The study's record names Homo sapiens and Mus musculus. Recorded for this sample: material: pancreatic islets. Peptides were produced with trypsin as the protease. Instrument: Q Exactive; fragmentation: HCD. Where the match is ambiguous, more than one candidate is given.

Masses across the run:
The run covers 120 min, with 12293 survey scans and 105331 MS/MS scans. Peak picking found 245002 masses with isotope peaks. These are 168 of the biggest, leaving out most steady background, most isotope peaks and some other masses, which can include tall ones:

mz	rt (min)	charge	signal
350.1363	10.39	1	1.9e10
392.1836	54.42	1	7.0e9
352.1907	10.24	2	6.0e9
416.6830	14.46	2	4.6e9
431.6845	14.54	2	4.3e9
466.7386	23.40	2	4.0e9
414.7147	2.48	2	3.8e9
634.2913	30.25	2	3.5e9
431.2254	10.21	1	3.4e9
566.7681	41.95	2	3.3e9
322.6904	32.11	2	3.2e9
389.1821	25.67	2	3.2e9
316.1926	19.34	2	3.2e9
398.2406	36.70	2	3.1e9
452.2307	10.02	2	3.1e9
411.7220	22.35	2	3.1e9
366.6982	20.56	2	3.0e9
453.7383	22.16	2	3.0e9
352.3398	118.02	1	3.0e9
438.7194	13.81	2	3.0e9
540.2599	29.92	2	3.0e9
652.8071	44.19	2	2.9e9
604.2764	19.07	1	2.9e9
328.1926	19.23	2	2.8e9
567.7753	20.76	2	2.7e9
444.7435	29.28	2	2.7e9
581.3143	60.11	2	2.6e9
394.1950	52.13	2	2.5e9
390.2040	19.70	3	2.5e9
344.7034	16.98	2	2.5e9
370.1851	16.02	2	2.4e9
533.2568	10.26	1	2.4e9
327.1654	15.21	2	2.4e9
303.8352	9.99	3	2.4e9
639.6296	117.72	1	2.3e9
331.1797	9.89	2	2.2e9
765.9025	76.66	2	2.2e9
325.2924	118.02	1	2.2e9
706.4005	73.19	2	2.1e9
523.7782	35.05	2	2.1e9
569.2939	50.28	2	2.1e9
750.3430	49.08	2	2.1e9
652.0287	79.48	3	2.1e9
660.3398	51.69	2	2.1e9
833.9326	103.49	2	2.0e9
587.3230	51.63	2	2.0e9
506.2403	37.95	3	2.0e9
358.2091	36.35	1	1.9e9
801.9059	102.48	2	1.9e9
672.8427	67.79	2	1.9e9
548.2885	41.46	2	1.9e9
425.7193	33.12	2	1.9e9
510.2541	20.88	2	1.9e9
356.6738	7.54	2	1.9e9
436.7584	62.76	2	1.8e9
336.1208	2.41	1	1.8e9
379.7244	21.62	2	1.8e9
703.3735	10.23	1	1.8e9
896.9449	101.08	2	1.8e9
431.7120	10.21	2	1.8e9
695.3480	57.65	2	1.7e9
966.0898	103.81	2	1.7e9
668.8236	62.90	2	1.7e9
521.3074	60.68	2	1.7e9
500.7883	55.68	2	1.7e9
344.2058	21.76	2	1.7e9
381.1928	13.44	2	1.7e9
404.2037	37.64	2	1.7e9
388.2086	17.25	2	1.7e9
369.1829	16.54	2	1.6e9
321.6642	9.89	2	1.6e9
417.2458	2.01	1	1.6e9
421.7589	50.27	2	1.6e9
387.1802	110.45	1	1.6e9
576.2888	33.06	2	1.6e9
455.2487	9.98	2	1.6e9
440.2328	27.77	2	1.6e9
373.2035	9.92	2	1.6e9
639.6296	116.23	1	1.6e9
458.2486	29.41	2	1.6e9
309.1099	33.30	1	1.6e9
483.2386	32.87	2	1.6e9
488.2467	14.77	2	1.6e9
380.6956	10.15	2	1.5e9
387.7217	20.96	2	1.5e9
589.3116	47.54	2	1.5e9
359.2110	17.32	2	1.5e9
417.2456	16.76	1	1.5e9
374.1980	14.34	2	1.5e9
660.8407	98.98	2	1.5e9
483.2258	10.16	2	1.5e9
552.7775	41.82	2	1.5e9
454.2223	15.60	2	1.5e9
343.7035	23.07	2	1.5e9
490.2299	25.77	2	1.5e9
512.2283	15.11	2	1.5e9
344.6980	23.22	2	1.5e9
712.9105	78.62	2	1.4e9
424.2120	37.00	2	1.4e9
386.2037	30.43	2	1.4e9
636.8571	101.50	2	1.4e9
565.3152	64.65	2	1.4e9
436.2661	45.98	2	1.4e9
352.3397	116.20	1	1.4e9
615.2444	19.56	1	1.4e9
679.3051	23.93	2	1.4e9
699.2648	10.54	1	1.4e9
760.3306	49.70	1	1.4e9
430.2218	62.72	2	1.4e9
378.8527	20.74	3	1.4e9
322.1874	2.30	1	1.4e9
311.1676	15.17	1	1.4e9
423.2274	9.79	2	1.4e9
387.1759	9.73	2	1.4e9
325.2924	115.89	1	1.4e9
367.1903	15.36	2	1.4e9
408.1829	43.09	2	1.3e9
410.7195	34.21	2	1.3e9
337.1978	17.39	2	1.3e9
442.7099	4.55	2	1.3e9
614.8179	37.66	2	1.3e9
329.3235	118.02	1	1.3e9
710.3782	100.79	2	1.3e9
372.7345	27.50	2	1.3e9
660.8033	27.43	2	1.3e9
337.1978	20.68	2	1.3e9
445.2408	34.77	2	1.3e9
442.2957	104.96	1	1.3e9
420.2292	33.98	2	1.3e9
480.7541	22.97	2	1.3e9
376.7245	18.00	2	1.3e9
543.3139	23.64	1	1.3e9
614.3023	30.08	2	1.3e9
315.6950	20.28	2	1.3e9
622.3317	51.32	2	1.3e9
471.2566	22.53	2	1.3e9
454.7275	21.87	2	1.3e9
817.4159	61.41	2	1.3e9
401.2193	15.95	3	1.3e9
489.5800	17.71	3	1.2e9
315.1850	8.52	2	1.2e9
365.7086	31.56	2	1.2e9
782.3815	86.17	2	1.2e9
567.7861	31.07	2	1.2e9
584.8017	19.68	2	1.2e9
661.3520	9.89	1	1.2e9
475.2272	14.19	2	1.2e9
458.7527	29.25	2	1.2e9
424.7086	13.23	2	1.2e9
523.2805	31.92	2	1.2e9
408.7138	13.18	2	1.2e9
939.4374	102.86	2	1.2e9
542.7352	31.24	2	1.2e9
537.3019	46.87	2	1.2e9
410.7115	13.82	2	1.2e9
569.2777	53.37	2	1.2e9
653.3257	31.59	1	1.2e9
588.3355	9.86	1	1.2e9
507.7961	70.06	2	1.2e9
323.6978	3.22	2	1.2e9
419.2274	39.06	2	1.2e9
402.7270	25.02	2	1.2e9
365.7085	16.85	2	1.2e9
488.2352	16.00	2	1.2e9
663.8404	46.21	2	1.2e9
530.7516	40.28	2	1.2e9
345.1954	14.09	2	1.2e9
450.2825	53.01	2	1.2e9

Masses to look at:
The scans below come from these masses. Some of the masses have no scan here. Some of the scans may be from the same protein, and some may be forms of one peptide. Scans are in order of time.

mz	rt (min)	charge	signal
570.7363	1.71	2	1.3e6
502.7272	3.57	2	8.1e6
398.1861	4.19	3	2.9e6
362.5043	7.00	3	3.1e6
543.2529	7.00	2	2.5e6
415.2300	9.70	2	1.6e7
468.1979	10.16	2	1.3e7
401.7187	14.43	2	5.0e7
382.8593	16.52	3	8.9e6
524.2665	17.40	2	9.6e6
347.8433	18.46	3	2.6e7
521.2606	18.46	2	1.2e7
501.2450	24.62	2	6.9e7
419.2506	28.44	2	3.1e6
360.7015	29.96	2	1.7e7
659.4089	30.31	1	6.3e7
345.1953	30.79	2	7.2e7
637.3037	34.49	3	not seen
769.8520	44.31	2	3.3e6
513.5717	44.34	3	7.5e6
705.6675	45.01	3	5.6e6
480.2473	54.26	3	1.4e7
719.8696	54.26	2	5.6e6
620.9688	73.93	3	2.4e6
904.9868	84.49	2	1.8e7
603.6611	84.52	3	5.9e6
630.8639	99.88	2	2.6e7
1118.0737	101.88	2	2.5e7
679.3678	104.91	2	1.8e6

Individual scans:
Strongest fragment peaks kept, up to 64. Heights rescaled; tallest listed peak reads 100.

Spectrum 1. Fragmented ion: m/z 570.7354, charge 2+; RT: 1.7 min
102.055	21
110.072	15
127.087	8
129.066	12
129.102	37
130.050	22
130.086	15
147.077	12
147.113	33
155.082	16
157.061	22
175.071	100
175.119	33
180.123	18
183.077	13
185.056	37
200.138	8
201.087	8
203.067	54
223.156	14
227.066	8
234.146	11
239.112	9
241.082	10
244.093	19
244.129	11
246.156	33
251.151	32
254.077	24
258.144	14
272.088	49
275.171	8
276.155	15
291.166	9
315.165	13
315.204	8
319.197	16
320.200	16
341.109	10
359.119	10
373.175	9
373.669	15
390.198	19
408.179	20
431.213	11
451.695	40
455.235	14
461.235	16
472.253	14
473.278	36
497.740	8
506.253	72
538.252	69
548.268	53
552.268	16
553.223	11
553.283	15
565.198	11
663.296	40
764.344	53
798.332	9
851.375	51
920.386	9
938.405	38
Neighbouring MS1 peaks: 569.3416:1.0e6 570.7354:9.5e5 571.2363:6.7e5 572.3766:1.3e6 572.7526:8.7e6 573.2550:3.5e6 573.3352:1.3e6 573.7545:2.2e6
Marked peaks: 147.113 -> y1 +K, 276.155 -> y2 +E, 390.198 -> y3 +N, 461.235 -> y4 +A, 548.268 -> y5 +S, 663.296 -> y6 +D, 764.344 -> y7 +T, 851.375 -> y8 +S, 938.405 -> y9 +S, 203.067 -> b2 +DS, 129.102 -> y1-H2O, 130.086 -> y1-NH3, 258.144 -> y2-H2O, 373.175 -> y3-NH3, 373.669 -> y7-H2O^2, 920.386 -> y9-H2O, 185.056 -> b2-H2O, 272.088 -> b3-H2O, 359.119 -> b4-H2O, 175.071 -> a2, 244.093 -> int(NE), 102.055 -> immonium E
Ranked matches:
1. DSSSTDSANEK	99%
Protein: SPATS2-like protein (SPATS2L, Q9NUQ6)

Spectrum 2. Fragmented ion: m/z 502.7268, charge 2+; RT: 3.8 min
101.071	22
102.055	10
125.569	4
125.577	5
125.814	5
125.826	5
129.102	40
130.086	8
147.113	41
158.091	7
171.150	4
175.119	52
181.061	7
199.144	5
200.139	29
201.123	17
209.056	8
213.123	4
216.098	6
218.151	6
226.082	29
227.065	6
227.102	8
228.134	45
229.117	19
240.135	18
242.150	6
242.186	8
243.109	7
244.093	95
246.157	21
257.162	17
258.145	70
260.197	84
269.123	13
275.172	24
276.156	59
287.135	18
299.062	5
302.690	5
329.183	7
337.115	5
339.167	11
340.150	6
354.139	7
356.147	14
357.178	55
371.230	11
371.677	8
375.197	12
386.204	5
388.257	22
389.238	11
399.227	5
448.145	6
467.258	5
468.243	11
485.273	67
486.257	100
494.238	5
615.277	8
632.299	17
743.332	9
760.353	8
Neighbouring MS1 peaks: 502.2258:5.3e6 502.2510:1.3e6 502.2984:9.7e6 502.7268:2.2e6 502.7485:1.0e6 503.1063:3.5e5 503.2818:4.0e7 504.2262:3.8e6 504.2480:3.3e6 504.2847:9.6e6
Marked peaks: none made
Ranked matches: unidentified

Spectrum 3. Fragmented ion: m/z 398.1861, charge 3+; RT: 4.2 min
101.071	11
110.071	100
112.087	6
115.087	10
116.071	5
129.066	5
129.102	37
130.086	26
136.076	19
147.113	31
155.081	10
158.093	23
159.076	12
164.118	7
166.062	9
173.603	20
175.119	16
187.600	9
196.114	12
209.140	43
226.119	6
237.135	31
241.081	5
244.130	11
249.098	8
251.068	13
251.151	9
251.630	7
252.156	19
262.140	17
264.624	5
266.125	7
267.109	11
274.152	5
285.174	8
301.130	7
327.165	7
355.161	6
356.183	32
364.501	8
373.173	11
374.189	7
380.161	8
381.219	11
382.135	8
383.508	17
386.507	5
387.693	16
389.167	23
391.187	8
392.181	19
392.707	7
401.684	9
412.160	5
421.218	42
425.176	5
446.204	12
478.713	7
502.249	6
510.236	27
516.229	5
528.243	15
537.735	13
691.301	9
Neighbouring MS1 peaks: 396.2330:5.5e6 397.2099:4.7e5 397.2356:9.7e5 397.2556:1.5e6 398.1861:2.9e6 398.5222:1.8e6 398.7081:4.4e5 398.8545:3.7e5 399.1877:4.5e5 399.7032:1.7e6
Marked peaks: 147.113 -> y1 +K, 262.140 -> y2 +D, 391.187 -> y3 +E, 528.243 -> y4 +H, 264.624 -> y4^2, 691.301 -> y5 +Y, 478.713 -> y7^2 +HQ, 237.135 -> b2 +HV, 374.189 -> b3 +H, 187.600 -> b3^2, 502.249 -> b4 +Q, 251.630 -> b4^2, 401.684 -> b6^2 +YH, 129.102 -> y1-H2O, 130.086 -> y1-NH3, 244.130 -> y2-H2O, 373.173 -> y3-H2O, 510.236 -> y4-H2O, 356.183 -> b3-H2O, 209.140 -> a2, 392.181 -> precursor-H2O^3, 249.098 -> int(HE-H2O), 266.125 -> int(HQ), 267.109 -> int(HE), 301.130 -> int(YH), 382.135 -> int(HED), 101.071 -> immonium Q, 110.071 -> immonium H, 136.076 -> immonium Y
Ranked matches:
1. HVHQYHEDK	90%
Protein: Endoplasmic reticulum lectin 1 (ERLEC1, Q96DZ1)

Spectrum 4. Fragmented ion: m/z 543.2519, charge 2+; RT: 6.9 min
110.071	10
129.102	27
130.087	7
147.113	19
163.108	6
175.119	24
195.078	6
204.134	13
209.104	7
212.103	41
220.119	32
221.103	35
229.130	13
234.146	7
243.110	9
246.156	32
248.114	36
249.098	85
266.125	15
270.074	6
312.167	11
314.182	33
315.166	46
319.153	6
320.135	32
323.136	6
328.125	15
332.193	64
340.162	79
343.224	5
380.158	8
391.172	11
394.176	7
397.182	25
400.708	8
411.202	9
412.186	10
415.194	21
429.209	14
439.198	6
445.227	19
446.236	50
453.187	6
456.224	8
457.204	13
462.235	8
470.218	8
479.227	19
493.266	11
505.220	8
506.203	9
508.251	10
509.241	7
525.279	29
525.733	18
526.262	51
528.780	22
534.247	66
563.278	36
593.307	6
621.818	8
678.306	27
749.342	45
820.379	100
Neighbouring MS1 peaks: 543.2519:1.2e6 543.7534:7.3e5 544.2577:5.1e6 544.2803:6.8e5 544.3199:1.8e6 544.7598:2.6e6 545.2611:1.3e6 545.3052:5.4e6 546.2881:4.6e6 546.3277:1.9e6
Marked peaks: 175.119 -> y1 +R, 246.156 -> y2 +A, 462.235 -> y4 +SE, 563.278 -> y5 +T, 678.306 -> y6 +D, 749.342 -> y7 +A, 820.379 -> y8 +A, 479.227 -> y9^2 +H, 266.125 -> b2 +QH, 229.130 -> y2-NH3, 470.218 -> y9-H2O^2, 248.114 -> b2-H2O, 249.098 -> b2-NH3, 319.153 -> b3-H2O, 320.135 -> b3-NH3, 391.172 -> b4-NH3, 505.220 -> b5-H2O, 506.203 -> b5-NH3, 534.247 -> precursor-H2O^2, 209.104 -> int(HA), 110.071 -> immonium H
Ranked matches:
1. QHAADTSEAR	99%
Protein: SPATS2-like protein (SPATS2L, Q9NUQ6)

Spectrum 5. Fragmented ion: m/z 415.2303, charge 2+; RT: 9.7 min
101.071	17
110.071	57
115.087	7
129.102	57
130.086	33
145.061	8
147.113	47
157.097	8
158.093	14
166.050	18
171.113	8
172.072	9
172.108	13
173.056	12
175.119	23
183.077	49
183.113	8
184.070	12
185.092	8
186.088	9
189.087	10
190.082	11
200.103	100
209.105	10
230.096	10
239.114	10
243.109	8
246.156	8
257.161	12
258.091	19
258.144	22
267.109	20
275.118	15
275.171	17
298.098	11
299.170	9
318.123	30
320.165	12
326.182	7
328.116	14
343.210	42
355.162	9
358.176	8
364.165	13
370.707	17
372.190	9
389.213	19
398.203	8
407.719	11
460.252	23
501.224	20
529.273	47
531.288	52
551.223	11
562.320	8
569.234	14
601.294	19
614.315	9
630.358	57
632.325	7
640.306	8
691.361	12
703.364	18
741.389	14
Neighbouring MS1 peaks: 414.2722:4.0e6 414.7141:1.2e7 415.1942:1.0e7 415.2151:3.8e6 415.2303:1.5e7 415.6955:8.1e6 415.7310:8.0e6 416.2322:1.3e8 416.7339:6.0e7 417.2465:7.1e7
Marked peaks: 147.113 -> y1 +K, 275.171 -> y2 +Q, 389.213 -> y3 +N, 460.252 -> y4 +A, 531.288 -> y5 +A, 630.358 -> y6 +V, 200.103 -> b2 +AQ, 299.170 -> b3 +V, 129.102 -> y1-H2O, 130.086 -> y1-NH3, 257.161 -> y2-H2O, 258.144 -> y2-NH3, 372.190 -> y3-NH3, 741.389 -> y7-NH3, 183.077 -> b2-NH3, 172.108 -> a2, 101.071 -> immonium Q
Ranked matches:
1. AQVAANQK	99%
Protein: 5-oxoprolinase (OPLAH, O14841)

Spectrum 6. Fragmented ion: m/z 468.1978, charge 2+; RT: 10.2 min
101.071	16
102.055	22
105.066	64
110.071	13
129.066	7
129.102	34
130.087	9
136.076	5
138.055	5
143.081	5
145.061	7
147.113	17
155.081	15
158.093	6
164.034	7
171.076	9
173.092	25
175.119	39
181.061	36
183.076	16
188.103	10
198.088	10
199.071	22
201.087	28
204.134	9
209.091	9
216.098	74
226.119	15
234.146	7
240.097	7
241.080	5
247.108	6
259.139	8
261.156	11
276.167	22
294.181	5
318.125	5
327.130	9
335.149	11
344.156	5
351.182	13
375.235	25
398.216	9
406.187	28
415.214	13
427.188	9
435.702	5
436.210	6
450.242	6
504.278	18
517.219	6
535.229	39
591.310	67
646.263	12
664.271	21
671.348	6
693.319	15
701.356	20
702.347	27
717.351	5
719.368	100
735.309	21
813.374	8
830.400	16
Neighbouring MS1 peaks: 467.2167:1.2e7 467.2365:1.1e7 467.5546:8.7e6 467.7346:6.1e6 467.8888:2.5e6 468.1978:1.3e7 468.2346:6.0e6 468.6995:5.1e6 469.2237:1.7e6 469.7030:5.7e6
Marked peaks: 175.119 -> y1 +R, 335.149 -> y2 +C[Carbamidomethyl], 406.187 -> y3 +A, 535.229 -> y4 +E, 664.271 -> y5 +E, 735.309 -> y6 +A, 201.087 -> b2 +EA, 158.093 -> y1-NH3, 318.125 -> y2-NH3, 517.219 -> y4-H2O, 646.263 -> y5-H2O, 183.076 -> b2-H2O, 102.055 -> a1, 173.092 -> a2
Ranked matches:
1. EAAEEAC[Carbamidomethyl]R	99%
Protein: Mitochondrial intermediate peptidase (MIPEP, Q99797)

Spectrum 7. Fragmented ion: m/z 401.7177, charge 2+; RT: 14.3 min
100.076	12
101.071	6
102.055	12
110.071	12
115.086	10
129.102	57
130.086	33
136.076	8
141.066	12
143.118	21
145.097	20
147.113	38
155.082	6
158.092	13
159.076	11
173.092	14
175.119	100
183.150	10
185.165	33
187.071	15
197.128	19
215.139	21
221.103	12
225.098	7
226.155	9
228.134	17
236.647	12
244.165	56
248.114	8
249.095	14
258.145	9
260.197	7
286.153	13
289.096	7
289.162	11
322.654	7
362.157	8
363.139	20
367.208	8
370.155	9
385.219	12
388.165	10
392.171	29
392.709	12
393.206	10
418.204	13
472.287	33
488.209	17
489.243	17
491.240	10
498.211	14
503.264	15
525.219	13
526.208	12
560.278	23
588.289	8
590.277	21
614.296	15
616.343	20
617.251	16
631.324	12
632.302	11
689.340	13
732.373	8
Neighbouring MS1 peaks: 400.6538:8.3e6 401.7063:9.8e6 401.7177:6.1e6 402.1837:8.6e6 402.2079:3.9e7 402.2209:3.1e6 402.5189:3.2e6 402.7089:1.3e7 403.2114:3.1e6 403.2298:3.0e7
Marked peaks: 147.113 -> y1 +K, 590.277 -> y5, 689.340 -> y6 +V, 129.102 -> y1-H2O, 130.086 -> y1-NH3, 185.165 -> a2, 392.709 -> precursor-H2O^2, 393.206 -> precursor-NH3^2, 102.055 -> immonium E
Ranked matches:
1. LVEENAK	60%
2. QLAAENR isolated at M+1	5%
Different peptides fit this precursor.
Protein: Uveal autoantigen with coiled-coil domains and ankyrin repeats (UACA, Q9BZF9), if the peptide is right

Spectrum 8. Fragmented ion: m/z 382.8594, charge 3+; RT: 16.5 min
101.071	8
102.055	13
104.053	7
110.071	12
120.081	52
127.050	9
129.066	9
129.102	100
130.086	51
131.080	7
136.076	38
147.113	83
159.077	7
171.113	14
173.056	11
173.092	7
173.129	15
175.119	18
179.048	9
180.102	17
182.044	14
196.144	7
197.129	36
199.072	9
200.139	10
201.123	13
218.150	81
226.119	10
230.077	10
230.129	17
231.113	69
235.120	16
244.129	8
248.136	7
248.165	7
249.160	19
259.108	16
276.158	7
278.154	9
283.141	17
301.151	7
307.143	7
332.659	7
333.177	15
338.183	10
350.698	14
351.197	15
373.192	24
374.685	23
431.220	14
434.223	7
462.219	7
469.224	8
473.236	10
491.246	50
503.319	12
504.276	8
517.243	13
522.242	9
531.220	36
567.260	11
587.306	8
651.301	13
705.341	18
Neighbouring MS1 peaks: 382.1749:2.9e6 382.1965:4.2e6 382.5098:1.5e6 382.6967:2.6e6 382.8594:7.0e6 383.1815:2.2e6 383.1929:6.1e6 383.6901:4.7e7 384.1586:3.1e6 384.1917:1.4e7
Marked peaks: 147.113 -> y1 +K, 218.150 -> y2 +A, 462.219 -> y4 +DE, 705.341 -> y6 +DK, 431.220 -> y8^2 +GV, 517.243 -> y10^2 +GD, 171.113 -> b2 +LG, 129.102 -> y1-H2O, 130.086 -> y1-NH3, 200.139 -> y2-H2O, 201.123 -> y2-NH3, 230.077 -> int(GDG), 102.055 -> immonium E
Ranked matches:
1. LGDGVDKDEAK	99%
Protein: Cytochrome c oxidase assembly factor 7 (COA7, Q96BR5)

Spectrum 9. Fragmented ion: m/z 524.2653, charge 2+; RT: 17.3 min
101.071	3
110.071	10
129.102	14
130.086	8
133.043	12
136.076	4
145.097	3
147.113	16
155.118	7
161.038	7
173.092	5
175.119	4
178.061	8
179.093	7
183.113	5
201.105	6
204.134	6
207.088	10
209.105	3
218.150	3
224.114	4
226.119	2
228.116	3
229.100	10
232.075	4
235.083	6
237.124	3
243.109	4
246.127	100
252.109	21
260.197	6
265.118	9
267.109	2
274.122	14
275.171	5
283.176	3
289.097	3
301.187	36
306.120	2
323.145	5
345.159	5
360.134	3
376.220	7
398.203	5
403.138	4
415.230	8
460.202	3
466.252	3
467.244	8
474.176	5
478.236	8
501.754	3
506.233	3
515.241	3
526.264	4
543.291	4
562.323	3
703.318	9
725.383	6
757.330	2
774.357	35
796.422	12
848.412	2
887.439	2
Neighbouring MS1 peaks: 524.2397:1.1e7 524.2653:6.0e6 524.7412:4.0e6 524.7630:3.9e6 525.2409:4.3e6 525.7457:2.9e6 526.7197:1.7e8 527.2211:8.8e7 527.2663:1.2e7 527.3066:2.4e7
Marked peaks: 147.113 -> y1 +K, 218.150 -> y2 +A, 275.171 -> y3 +G, 376.220 -> y4 +T, 562.323 -> y6 +SV, 725.383 -> y7 +Y, 796.422 -> y8 +A, 467.244 -> y9^2 +H, 252.109 -> b2 +[Carbamidomethyl]-GH, 323.145 -> b3 +A, 129.102 -> y1-H2O, 130.086 -> y1-NH3, 224.114 -> a2, 110.071 -> immonium H, 136.076 -> immonium Y
Ranked matches:
1. [Carbamidomethyl]-GHAYSVTGAK	80%
2. GH[Carbamidomethyl]AYSVTGAK	5%
The doubt is over which residue is modified.
Protein: Calpain-1 catalytic subunit (CAPN1, P07384)

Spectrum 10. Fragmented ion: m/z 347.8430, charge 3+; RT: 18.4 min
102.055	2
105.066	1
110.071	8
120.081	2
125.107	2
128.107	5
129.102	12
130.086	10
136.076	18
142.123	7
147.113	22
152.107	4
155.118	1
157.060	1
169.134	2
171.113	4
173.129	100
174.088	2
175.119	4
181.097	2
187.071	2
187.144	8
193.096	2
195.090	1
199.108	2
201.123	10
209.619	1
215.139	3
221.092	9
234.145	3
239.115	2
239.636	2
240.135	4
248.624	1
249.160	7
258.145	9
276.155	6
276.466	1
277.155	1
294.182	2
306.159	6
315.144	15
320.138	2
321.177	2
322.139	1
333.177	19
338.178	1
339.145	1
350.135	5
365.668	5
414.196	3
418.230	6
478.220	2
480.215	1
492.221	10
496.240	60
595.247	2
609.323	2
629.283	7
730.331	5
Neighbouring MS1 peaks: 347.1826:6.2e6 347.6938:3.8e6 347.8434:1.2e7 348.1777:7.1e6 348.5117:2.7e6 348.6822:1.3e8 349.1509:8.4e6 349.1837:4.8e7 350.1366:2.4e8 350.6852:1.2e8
Marked peaks: 175.119 -> y1 +R, 306.159 -> y2 +M, 492.221 -> y4 +GE, 629.283 -> y5 +H, 315.144 -> y5^2, 730.331 -> y6 +T, 365.668 -> y6^2, 414.196 -> y7^2 +P, 276.466 -> y7^3, 215.139 -> b2 +LT, 294.182 -> b3-H2O, 187.144 -> a2, 102.055 -> immonium E, 110.071 -> immonium H
Ranked matches:
1. LTPTHGEMR	99%
Protein: ATP-binding cassette sub-family F member 1 (ABCF1, Q8NE71)

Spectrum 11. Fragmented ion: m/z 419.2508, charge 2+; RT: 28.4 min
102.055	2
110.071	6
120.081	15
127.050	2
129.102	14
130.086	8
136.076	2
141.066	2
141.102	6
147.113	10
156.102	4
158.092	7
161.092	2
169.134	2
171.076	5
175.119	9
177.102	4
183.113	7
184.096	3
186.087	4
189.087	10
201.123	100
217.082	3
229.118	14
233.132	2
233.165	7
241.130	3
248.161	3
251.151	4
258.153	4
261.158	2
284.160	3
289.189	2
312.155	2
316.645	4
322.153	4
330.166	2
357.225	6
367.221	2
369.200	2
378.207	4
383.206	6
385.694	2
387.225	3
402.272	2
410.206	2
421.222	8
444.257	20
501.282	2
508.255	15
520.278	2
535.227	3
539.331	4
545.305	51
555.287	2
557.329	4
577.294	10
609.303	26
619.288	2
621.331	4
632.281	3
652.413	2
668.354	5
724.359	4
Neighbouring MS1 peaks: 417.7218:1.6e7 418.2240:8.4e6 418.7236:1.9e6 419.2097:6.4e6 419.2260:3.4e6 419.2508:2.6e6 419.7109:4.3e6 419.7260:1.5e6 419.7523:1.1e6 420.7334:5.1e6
Marked peaks: 147.113 -> y1 +K, 289.189 -> y3 +AA, 402.272 -> y4 +L, 539.331 -> y5 +H, 652.413 -> y6 +L, 186.087 -> b2 +NA, 129.102 -> y1-H2O, 130.086 -> y1-NH3, 201.123 -> y2-NH3, 158.092 -> a2, 110.071 -> immonium H
Ranked matches:
1. NALHLAAK	99%
Protein: Uveal autoantigen with coiled-coil domains and ankyrin repeats (UACA, Q9BZF9) (or a close relative)

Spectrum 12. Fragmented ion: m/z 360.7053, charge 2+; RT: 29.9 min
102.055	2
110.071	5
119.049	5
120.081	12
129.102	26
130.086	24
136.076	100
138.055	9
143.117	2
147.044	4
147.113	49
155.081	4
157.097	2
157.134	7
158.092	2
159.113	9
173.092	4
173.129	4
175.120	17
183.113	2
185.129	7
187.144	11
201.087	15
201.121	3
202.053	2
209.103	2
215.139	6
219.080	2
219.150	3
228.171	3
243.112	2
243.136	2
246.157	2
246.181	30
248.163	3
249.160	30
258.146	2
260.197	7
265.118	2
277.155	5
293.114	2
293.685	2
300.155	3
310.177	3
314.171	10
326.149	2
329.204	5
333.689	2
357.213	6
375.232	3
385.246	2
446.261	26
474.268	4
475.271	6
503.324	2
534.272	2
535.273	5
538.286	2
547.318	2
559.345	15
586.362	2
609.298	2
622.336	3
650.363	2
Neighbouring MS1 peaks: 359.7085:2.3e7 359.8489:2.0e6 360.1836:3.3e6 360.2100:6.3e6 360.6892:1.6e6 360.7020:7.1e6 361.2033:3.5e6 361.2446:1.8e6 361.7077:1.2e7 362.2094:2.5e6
Marked peaks: none made
Ranked matches: no reliable match

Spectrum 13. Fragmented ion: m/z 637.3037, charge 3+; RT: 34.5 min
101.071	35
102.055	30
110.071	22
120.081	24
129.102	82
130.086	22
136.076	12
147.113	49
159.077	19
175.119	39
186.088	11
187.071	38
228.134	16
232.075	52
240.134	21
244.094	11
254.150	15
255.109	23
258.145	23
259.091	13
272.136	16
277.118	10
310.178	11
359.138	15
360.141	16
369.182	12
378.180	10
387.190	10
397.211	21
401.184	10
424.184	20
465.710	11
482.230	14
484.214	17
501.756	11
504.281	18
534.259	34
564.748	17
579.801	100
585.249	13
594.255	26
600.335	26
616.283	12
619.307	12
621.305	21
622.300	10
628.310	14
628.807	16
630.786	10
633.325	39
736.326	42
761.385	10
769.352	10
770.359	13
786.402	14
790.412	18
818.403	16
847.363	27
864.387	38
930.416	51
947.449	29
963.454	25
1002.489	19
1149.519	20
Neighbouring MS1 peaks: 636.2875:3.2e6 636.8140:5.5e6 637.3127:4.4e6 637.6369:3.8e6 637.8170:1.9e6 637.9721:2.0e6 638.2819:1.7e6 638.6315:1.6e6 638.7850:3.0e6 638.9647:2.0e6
Marked peaks: 147.113 -> y1 +K, 310.178 -> y2 +Y, 397.211 -> y3 +S, 621.305 -> y5 +SH, 736.326 -> y6 +D, 864.387 -> y7 +Q, 963.454 -> y8 +V, 482.230 -> y8^2, 1149.519 -> y10 +GE, 258.145 -> b2 +KE, 387.190 -> b3 +E, 534.259 -> b4 +F, 633.325 -> b5 +V, 761.385 -> b6 +Q, 818.403 -> b7 +G, 947.449 -> b8 +E, 129.102 -> y1-H2O, 130.086 -> y1-NH3, 847.363 -> y7-NH3, 424.184 -> y7-NH3^2, 630.786 -> y11-NH3^2, 240.134 -> b2-H2O, 369.182 -> b3-H2O, 930.416 -> b8-NH3, 465.710 -> b8-NH3^2, 790.412 -> a7, 159.077 -> int(GE-CO), 186.088 -> int(QG), 187.071 -> int(GE), 228.134 -> int(VQ), 244.094 -> int(QD), 259.091 -> int(EE), 277.118 -> int(EF), 101.071 -> immonium Q, 102.055 -> immonium E, 110.071 -> immonium H, 120.081 -> immonium F, 136.076 -> immonium Y
Ranked matches:
1. KEEFVQGEVQDSHSYK	99%
Protein: Vesicular glutamate transporter 2 (SLC17A6, Q9P2U8)

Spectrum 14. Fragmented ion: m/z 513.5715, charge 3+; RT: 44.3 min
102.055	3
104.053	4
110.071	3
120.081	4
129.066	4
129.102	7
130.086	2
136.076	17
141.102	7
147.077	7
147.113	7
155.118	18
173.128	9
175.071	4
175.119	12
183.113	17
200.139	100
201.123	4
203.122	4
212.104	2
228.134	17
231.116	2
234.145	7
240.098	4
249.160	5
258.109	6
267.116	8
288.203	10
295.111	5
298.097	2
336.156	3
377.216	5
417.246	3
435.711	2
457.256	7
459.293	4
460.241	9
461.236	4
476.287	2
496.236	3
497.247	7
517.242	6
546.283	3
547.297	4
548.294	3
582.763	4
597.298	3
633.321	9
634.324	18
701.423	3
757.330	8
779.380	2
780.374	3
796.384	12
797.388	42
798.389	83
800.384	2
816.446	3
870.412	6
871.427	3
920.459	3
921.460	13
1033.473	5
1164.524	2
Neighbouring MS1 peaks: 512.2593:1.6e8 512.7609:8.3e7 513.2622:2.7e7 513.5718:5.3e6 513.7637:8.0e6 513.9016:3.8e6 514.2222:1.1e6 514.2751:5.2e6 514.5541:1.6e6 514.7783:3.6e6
Marked peaks: 147.113 -> y1 +K, 234.145 -> y2 +S, 460.241 -> y4 +PE, 597.298 -> y5 +H, 757.330 -> y6 +C[Carbamidomethyl], 870.412 -> y7 +I, 435.711 -> y7^2, 1033.473 -> y8 +Y, 517.242 -> y8^2, 1164.524 -> y9 +M, 582.763 -> y9^2, 175.071 -> b2 +SS, 129.102 -> y1-H2O, 130.086 -> y1-NH3, 258.109 -> b3-H2O, 147.077 -> a2, 102.055 -> immonium E, 104.053 -> immonium M, 110.071 -> immonium H, 136.076 -> immonium Y
Ranked matches:
1. SSTVMYIC[Carbamidomethyl]HPESK	99%
Protein: Endoplasmic reticulum lectin 1 (ERLEC1, Q96DZ1)

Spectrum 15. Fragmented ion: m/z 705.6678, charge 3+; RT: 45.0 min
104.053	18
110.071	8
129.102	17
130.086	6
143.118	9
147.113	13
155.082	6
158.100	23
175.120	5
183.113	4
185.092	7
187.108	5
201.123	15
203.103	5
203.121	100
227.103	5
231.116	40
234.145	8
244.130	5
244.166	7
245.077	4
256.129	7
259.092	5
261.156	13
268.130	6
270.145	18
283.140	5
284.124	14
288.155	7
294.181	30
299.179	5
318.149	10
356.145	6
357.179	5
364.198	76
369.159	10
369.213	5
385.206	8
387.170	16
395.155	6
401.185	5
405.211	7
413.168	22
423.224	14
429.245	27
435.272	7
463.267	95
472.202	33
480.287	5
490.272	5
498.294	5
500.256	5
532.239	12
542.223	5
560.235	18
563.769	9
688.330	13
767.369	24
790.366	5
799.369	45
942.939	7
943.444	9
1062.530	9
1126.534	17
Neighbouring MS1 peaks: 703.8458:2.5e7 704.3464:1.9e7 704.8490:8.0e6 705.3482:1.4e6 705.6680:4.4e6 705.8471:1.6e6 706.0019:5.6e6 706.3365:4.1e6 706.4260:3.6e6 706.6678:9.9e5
Marked peaks: 147.113 -> y1 +K, 261.156 -> y2 +N, 429.245 -> y4 +PA, 1126.534 -> y10, 563.769 -> y10^2, 799.369 -> y15^2, 942.939 -> y18^2 +SSL, 231.116 -> b2 +MV, 318.149 -> b3 +S, 129.102 -> y1-H2O, 130.086 -> y1-NH3, 244.130 -> y2-NH3, 1062.530 -> y10-CH4SO, 767.369 -> y15-CH4SO^2, 790.366 -> y15-H2O^2, 387.170 -> b4-H2O, 500.256 -> b5-H2O, 203.121 -> a2, 270.145 -> int(SSL-H2O), 283.140 -> int(PAN), 284.124 -> int(ADP), 288.155 -> int(SSL), 357.179 -> int(PSTA), 385.206 -> int(SSLP), 472.202 -> int(PSTAD), 104.053 -> immonium M, 110.071 -> immonium H, 943.444 -> y18^2+i
Ranked matches:
1. MVSSLPSTADPSHQTM[Oxidation]PANK	90%
Protein: SPATS2-like protein (SPATS2L, Q9NUQ6)

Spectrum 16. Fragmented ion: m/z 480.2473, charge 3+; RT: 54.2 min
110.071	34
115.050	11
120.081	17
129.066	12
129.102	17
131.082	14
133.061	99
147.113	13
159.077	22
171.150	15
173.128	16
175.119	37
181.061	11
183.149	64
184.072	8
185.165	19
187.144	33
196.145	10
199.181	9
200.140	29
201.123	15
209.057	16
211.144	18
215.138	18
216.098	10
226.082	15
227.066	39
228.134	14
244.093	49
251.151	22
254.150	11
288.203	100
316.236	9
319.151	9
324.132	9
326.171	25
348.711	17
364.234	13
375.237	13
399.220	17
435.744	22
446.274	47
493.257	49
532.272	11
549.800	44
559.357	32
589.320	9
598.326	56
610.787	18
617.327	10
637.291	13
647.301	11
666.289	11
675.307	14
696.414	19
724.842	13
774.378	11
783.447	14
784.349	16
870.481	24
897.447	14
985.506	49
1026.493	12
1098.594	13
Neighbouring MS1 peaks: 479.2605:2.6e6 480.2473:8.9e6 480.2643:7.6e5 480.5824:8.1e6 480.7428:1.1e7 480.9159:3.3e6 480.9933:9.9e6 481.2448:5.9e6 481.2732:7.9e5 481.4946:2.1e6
Marked peaks: 175.119 -> y1 +R, 288.203 -> y2 +I, 375.237 -> y3 +S, 446.274 -> y4 +A, 559.357 -> y5 +I, 696.414 -> y6 +H, 348.711 -> y6^2, 783.447 -> y7 +S, 870.481 -> y8 +S, 435.744 -> y8^2, 985.506 -> y9 +D, 493.257 -> y9^2, 1098.594 -> y10 +L, 549.800 -> y10^2, 598.326 -> y11^2 +P, 399.220 -> y11^3, 244.093 -> b2 +DQ, 589.320 -> y11-H2O^2, 226.082 -> b2-H2O, 227.066 -> b2-NH3, 216.098 -> a2, 173.128 -> int(SI-CO), 183.149 -> int(PL-CO), 201.123 -> int(SI), 211.144 -> int(PL), 251.151 -> int(HI), 326.171 -> int(PLD), 637.291 -> int(PLDSSH), 110.071 -> immonium H
Ranked matches:
1. DQPLDSSHIASIR	99%
Protein: 5-oxoprolinase (OPLAH, O14841)
Further peaks fit a co-eluting peptide: TGTIVVEGHELHDEDIR (4+), giving 159.077 -> b2, 532.272 -> y4, 647.301 -> y5, 897.447 -> y7, 1026.493 -> y8

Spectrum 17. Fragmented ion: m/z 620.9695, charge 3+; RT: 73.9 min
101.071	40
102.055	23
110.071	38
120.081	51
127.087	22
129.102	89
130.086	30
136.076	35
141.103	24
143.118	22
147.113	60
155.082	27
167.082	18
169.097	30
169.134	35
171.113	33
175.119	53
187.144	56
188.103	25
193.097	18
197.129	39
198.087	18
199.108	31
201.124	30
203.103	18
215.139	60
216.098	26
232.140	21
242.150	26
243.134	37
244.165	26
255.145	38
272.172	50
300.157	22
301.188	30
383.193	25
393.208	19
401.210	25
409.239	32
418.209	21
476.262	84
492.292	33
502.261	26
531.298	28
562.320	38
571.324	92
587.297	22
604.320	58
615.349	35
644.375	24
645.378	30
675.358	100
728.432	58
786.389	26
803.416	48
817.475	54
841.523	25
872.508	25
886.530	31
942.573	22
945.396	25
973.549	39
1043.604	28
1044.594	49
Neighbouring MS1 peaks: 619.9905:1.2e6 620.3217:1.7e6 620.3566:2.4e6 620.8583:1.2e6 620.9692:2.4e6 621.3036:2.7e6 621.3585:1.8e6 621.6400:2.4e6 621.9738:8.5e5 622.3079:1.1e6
Marked peaks: 175.119 -> y1 +R, 272.172 -> y2 +P, 476.262 -> y4 +GF, 604.320 -> y5 +Q, 675.358 -> y6 +A, 803.416 -> y7 +Q, 243.134 -> b2 +LE, 945.396 -> b8, 255.145 -> y2-NH3, 587.297 -> y5-NH3, 786.389 -> y7-NH3, 215.139 -> a2, 300.157 -> int(DAL), 101.071 -> immonium Q, 102.055 -> immonium E, 120.081 -> immonium F
Ranked matches:
1. LEEQC[Carbamidomethyl]VDALQAQGFPR	99%
Protein: 5-oxoprolinase (OPLAH, O14841)

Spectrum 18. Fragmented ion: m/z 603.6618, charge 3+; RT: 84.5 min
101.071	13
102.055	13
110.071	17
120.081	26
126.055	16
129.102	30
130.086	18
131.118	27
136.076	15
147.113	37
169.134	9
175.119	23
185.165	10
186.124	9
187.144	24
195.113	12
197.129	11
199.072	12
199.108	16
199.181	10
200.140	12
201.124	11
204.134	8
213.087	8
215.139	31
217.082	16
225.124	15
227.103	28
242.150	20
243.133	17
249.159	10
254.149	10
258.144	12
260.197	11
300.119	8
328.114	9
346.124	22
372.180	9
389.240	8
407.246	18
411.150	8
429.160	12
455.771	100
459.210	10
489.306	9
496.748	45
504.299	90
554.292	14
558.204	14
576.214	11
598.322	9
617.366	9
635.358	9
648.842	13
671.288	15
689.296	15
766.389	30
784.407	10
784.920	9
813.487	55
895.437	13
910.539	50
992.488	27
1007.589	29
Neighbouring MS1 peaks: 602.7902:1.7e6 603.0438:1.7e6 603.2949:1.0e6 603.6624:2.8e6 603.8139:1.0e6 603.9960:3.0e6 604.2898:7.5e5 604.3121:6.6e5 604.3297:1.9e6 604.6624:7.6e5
Marked peaks: 147.113 -> y1 +K, 260.197 -> y2 +I, 489.306 -> y4 +TQ, 617.366 -> y5 +Q, 813.487 -> y7 +PV, 407.246 -> y7^2, 910.539 -> y8 +P, 455.771 -> y8^2, 1007.589 -> y9 +P, 504.299 -> y9^2, 576.214 -> b5, 689.296 -> b6 +L, 129.102 -> y1-H2O, 130.086 -> y1-NH3, 213.087 -> b2-H2O, 300.119 -> b3-H2O, 429.160 -> b4-H2O, 558.204 -> b5-H2O, 671.288 -> b6-H2O, 102.055 -> a1, 169.134 -> int(PV-CO), 195.113 -> int(PP), 197.129 -> int(PV), 199.072 -> int(SE-H2O), 215.139 -> int(EL-CO), 217.082 -> int(SE), 225.124 -> int(EL-H2O), 242.150 -> int(QI), 243.133 -> int(EL), 328.114 -> int(SEE-H2O), 346.124 -> int(SEE), 372.180 -> int(EEL), 459.210 -> int(SEEL), 554.292 -> int(PVQTQ), 101.071 -> immonium Q
Ranked matches:
1. ETSEELLPPPVQTQIK	99%
Protein: NADH dehydrogenase [ubiquinone] 1 alpha subcomplex assembly factor 2 (NDUFAF2, Q8N183)

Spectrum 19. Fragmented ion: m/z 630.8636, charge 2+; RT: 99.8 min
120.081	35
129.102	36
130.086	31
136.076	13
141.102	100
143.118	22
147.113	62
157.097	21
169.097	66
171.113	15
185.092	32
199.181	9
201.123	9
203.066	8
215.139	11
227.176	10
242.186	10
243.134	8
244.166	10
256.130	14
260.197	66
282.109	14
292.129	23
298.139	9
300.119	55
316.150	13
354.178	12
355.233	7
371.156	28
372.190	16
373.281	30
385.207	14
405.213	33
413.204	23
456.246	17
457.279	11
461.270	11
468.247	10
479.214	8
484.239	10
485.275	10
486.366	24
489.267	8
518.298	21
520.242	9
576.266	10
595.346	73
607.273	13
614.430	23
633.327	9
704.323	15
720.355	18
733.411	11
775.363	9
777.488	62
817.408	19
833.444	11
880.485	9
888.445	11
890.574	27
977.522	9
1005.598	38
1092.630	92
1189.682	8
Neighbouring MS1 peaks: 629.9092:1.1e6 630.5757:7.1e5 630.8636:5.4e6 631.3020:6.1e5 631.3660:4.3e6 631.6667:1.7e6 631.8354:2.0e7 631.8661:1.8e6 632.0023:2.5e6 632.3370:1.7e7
Marked peaks: 147.113 -> y1 +K, 260.197 -> y2 +L, 373.281 -> y3 +I, 486.366 -> y4 +I, 777.488 -> y6 +YQ, 890.574 -> y7 +L, 1005.598 -> y8 +D, 1092.630 -> y9 +S, 1189.682 -> y10 +P, 595.346 -> y10^2, 169.097 -> b2 +AP, 256.130 -> b3 +S, 371.156 -> b4 +D, 484.239 -> b5 +L, 775.363 -> b7 +YQ, 888.445 -> b8 +I, 129.102 -> y1-H2O, 130.086 -> y1-NH3, 242.186 -> y2-H2O, 141.102 -> a2, 456.246 -> a5, 157.097 -> int(PS-CO), 185.092 -> int(PS), 199.181 -> int(II-CO), 203.066 -> int(SD), 227.176 -> int(II), 282.109 -> int(PSD-H2O), 292.129 -> int(YQ), 298.139 -> int(SDL-H2O), 300.119 -> int(PSD), 316.150 -> int(SDL), 355.233 -> int(QII), 405.213 -> int(LYQ), 413.204 -> int(PSDL), 479.214 -> int(SDLY), 518.298 -> int(LYQI), 520.242 -> int(DLYQ), 576.266 -> int(PSDLY), 704.323 -> int(PSDLYQ), 136.076 -> immonium Y
Ranked matches:
1. APSDLYQIILK	99%
Protein: Calpain-1 catalytic subunit (CAPN1, P07384)

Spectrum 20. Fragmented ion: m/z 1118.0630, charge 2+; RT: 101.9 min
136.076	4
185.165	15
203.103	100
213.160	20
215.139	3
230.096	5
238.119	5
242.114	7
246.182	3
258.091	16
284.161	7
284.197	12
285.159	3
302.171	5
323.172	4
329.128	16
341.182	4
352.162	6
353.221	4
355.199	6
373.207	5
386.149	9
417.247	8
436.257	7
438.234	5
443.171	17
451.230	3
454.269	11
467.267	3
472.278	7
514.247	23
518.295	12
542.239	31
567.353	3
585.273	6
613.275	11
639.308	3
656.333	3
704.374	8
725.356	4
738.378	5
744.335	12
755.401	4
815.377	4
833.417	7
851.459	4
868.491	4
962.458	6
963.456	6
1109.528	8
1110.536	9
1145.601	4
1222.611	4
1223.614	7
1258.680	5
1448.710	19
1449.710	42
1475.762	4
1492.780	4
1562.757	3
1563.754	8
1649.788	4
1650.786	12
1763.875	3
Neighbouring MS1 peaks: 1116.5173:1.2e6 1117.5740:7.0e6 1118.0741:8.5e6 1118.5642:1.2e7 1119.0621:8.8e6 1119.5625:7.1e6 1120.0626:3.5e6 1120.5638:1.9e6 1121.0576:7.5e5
Marked peaks: 246.182 -> y2 +VK, 417.247 -> y4 +GN, 518.295 -> y5 +T, 704.374 -> y6 +W, 833.417 -> y7 +E, 962.458 -> y8 +E, 1109.528 -> y9 +F, 1222.611 -> y10 +L, 1448.710 -> y12 +PE, 213.160 -> b2 +IV, 284.197 -> b3 +A, 472.278 -> b5 +ST, 353.221 -> b4-H2O, 454.269 -> b5-H2O, 567.353 -> b6-H2O, 185.165 -> a2, 284.161 -> int(STL-H2O), 302.171 -> int(STL), 373.207 -> int(ASTL), 963.456 -> y8+i, 1110.536 -> y9+i
Ranked matches:
1. IVASTLSN[Deamidated]PELFEEWTGNVK	85%
Protein: Aspartate aminotransferase, cytoplasmic (GOT1, P17174)

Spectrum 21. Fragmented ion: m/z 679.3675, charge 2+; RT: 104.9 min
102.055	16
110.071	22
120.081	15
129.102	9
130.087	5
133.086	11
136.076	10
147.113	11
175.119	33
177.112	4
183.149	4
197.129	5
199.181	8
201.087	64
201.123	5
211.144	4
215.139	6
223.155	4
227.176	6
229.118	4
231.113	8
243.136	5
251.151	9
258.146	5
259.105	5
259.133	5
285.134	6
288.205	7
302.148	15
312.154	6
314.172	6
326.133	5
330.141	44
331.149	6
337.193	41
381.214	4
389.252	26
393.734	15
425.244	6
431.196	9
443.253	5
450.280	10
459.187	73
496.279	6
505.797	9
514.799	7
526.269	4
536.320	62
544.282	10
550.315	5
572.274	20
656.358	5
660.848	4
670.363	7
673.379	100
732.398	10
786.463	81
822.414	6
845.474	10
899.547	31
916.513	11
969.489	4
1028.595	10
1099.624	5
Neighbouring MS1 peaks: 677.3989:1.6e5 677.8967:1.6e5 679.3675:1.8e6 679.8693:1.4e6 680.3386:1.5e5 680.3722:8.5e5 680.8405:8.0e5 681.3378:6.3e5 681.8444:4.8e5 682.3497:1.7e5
Marked peaks: 175.119 -> y1 +R, 288.205 -> y2 +L, 389.252 -> y3 +T, 536.320 -> y4 +F, 673.379 -> y5 +H, 337.193 -> y5^2, 786.463 -> y6 +L, 393.734 -> y6^2, 899.547 -> y7 +I, 450.280 -> y7^2, 1028.595 -> y8 +E, 514.799 -> y8^2, 1099.624 -> y9 +A, 550.315 -> y9^2, 259.105 -> b2 +[Gln->pyro-Glu]-QF, 330.141 -> b3 +A, 459.187 -> b4 +E, 572.274 -> b5 +I, 822.414 -> b7 +LH, 969.489 -> b8 +F, 656.358 -> y5-NH3, 505.797 -> y8-H2O^2, 231.113 -> a2, 302.148 -> a3, 431.196 -> a4, 670.363 -> precursor-H2O^2, 197.129 -> int(TL-H2O), 199.181 -> int(IL-CO), 201.087 -> int(AE), 215.139 -> int(TL), 223.155 -> int(LH-CO), 227.176 -> int(IL), 243.136 -> int(EI), 251.151 -> int(LH), 285.134 -> int(HF), 314.172 -> int(AEI), 102.055 -> immonium E, 110.071 -> immonium H, 120.081 -> immonium F
Ranked matches:
1. [Gln->pyro-Glu]-QFAEILHFTLR	99%
Protein: CYFIP-related Rac1 interactor B (CYRIB, Q9NUQ9)

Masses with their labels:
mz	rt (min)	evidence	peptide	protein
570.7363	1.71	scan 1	DSSSTDSANEK	SPATS2L
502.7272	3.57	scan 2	unknown	-
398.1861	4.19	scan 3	HVHQYHEDK	ERLEC1
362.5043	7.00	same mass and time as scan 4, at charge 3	QHAADTSEAR	SPATS2L
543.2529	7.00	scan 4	QHAADTSEAR	SPATS2L
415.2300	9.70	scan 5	AQVAANQK	OPLAH
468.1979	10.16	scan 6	EAAEEAC[Carbamidomethyl]R	MIPEP
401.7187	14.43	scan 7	LVEENAK (uncertain)	UACA, if the peptide is right
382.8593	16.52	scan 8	LGDGVDKDEAK	COA7
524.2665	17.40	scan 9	[Carbamidomethyl]-GHAYSVTGAK (site uncertain)	CAPN1
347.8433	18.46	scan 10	LTPTHGEMR	ABCF1
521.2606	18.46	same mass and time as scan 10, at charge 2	LTPTHGEMR	ABCF1
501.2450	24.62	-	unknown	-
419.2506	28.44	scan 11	NALHLAAK	UACA (or a close relative)
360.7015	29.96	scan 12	unknown	-
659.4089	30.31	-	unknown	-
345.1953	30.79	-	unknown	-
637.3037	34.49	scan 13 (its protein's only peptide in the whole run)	KEEFVQGEVQDSHSYK	SLC17A6 (rests on one peptide)
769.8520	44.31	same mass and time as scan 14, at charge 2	SSTVMYIC[Carbamidomethyl]HPESK	ERLEC1
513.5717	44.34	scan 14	SSTVMYIC[Carbamidomethyl]HPESK	ERLEC1
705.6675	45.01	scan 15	MVSSLPSTADPSHQTM[Oxidation]PANK	SPATS2L
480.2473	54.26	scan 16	DQPLDSSHIASIR	OPLAH
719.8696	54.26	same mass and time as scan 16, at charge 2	DQPLDSSHIASIR	OPLAH
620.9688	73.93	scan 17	LEEQC[Carbamidomethyl]VDALQAQGFPR	OPLAH
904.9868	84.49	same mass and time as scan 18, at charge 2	ETSEELLPPPVQTQIK	NDUFAF2
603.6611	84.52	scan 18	ETSEELLPPPVQTQIK	NDUFAF2
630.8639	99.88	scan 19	APSDLYQIILK	CAPN1
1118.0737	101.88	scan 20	IVASTLSN[Deamidated]PELFEEWTGNVK	GOT1
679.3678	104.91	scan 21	[Gln->pyro-Glu]-QFAEILHFTLR	CYRIB

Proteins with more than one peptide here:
- Scans 1, 4 and 15: 3 peptides of SPATS2-like protein (SPATS2L, Q9NUQ6). These scans cover residues 114-124, 407-426 and 512-521 of its 558 residues.
- Scans 3 and 14: 2 peptides of Endoplasmic reticulum lectin 1 (ERLEC1, Q96DZ1). These scans cover residues 208-220 and 361-369 of its 483 residues.
- Scans 5, 16 and 17: 3 peptides of 5-oxoprolinase (OPLAH, O14841). These scans cover residues 66-78, 554-569 and 925-932 of its 1288 residues.
- Scans 9 and 19: 2 peptides of Calpain-1 catalytic subunit (CAPN1, P07384). These scans cover residues 230-240 and 271-280 of its 714 residues.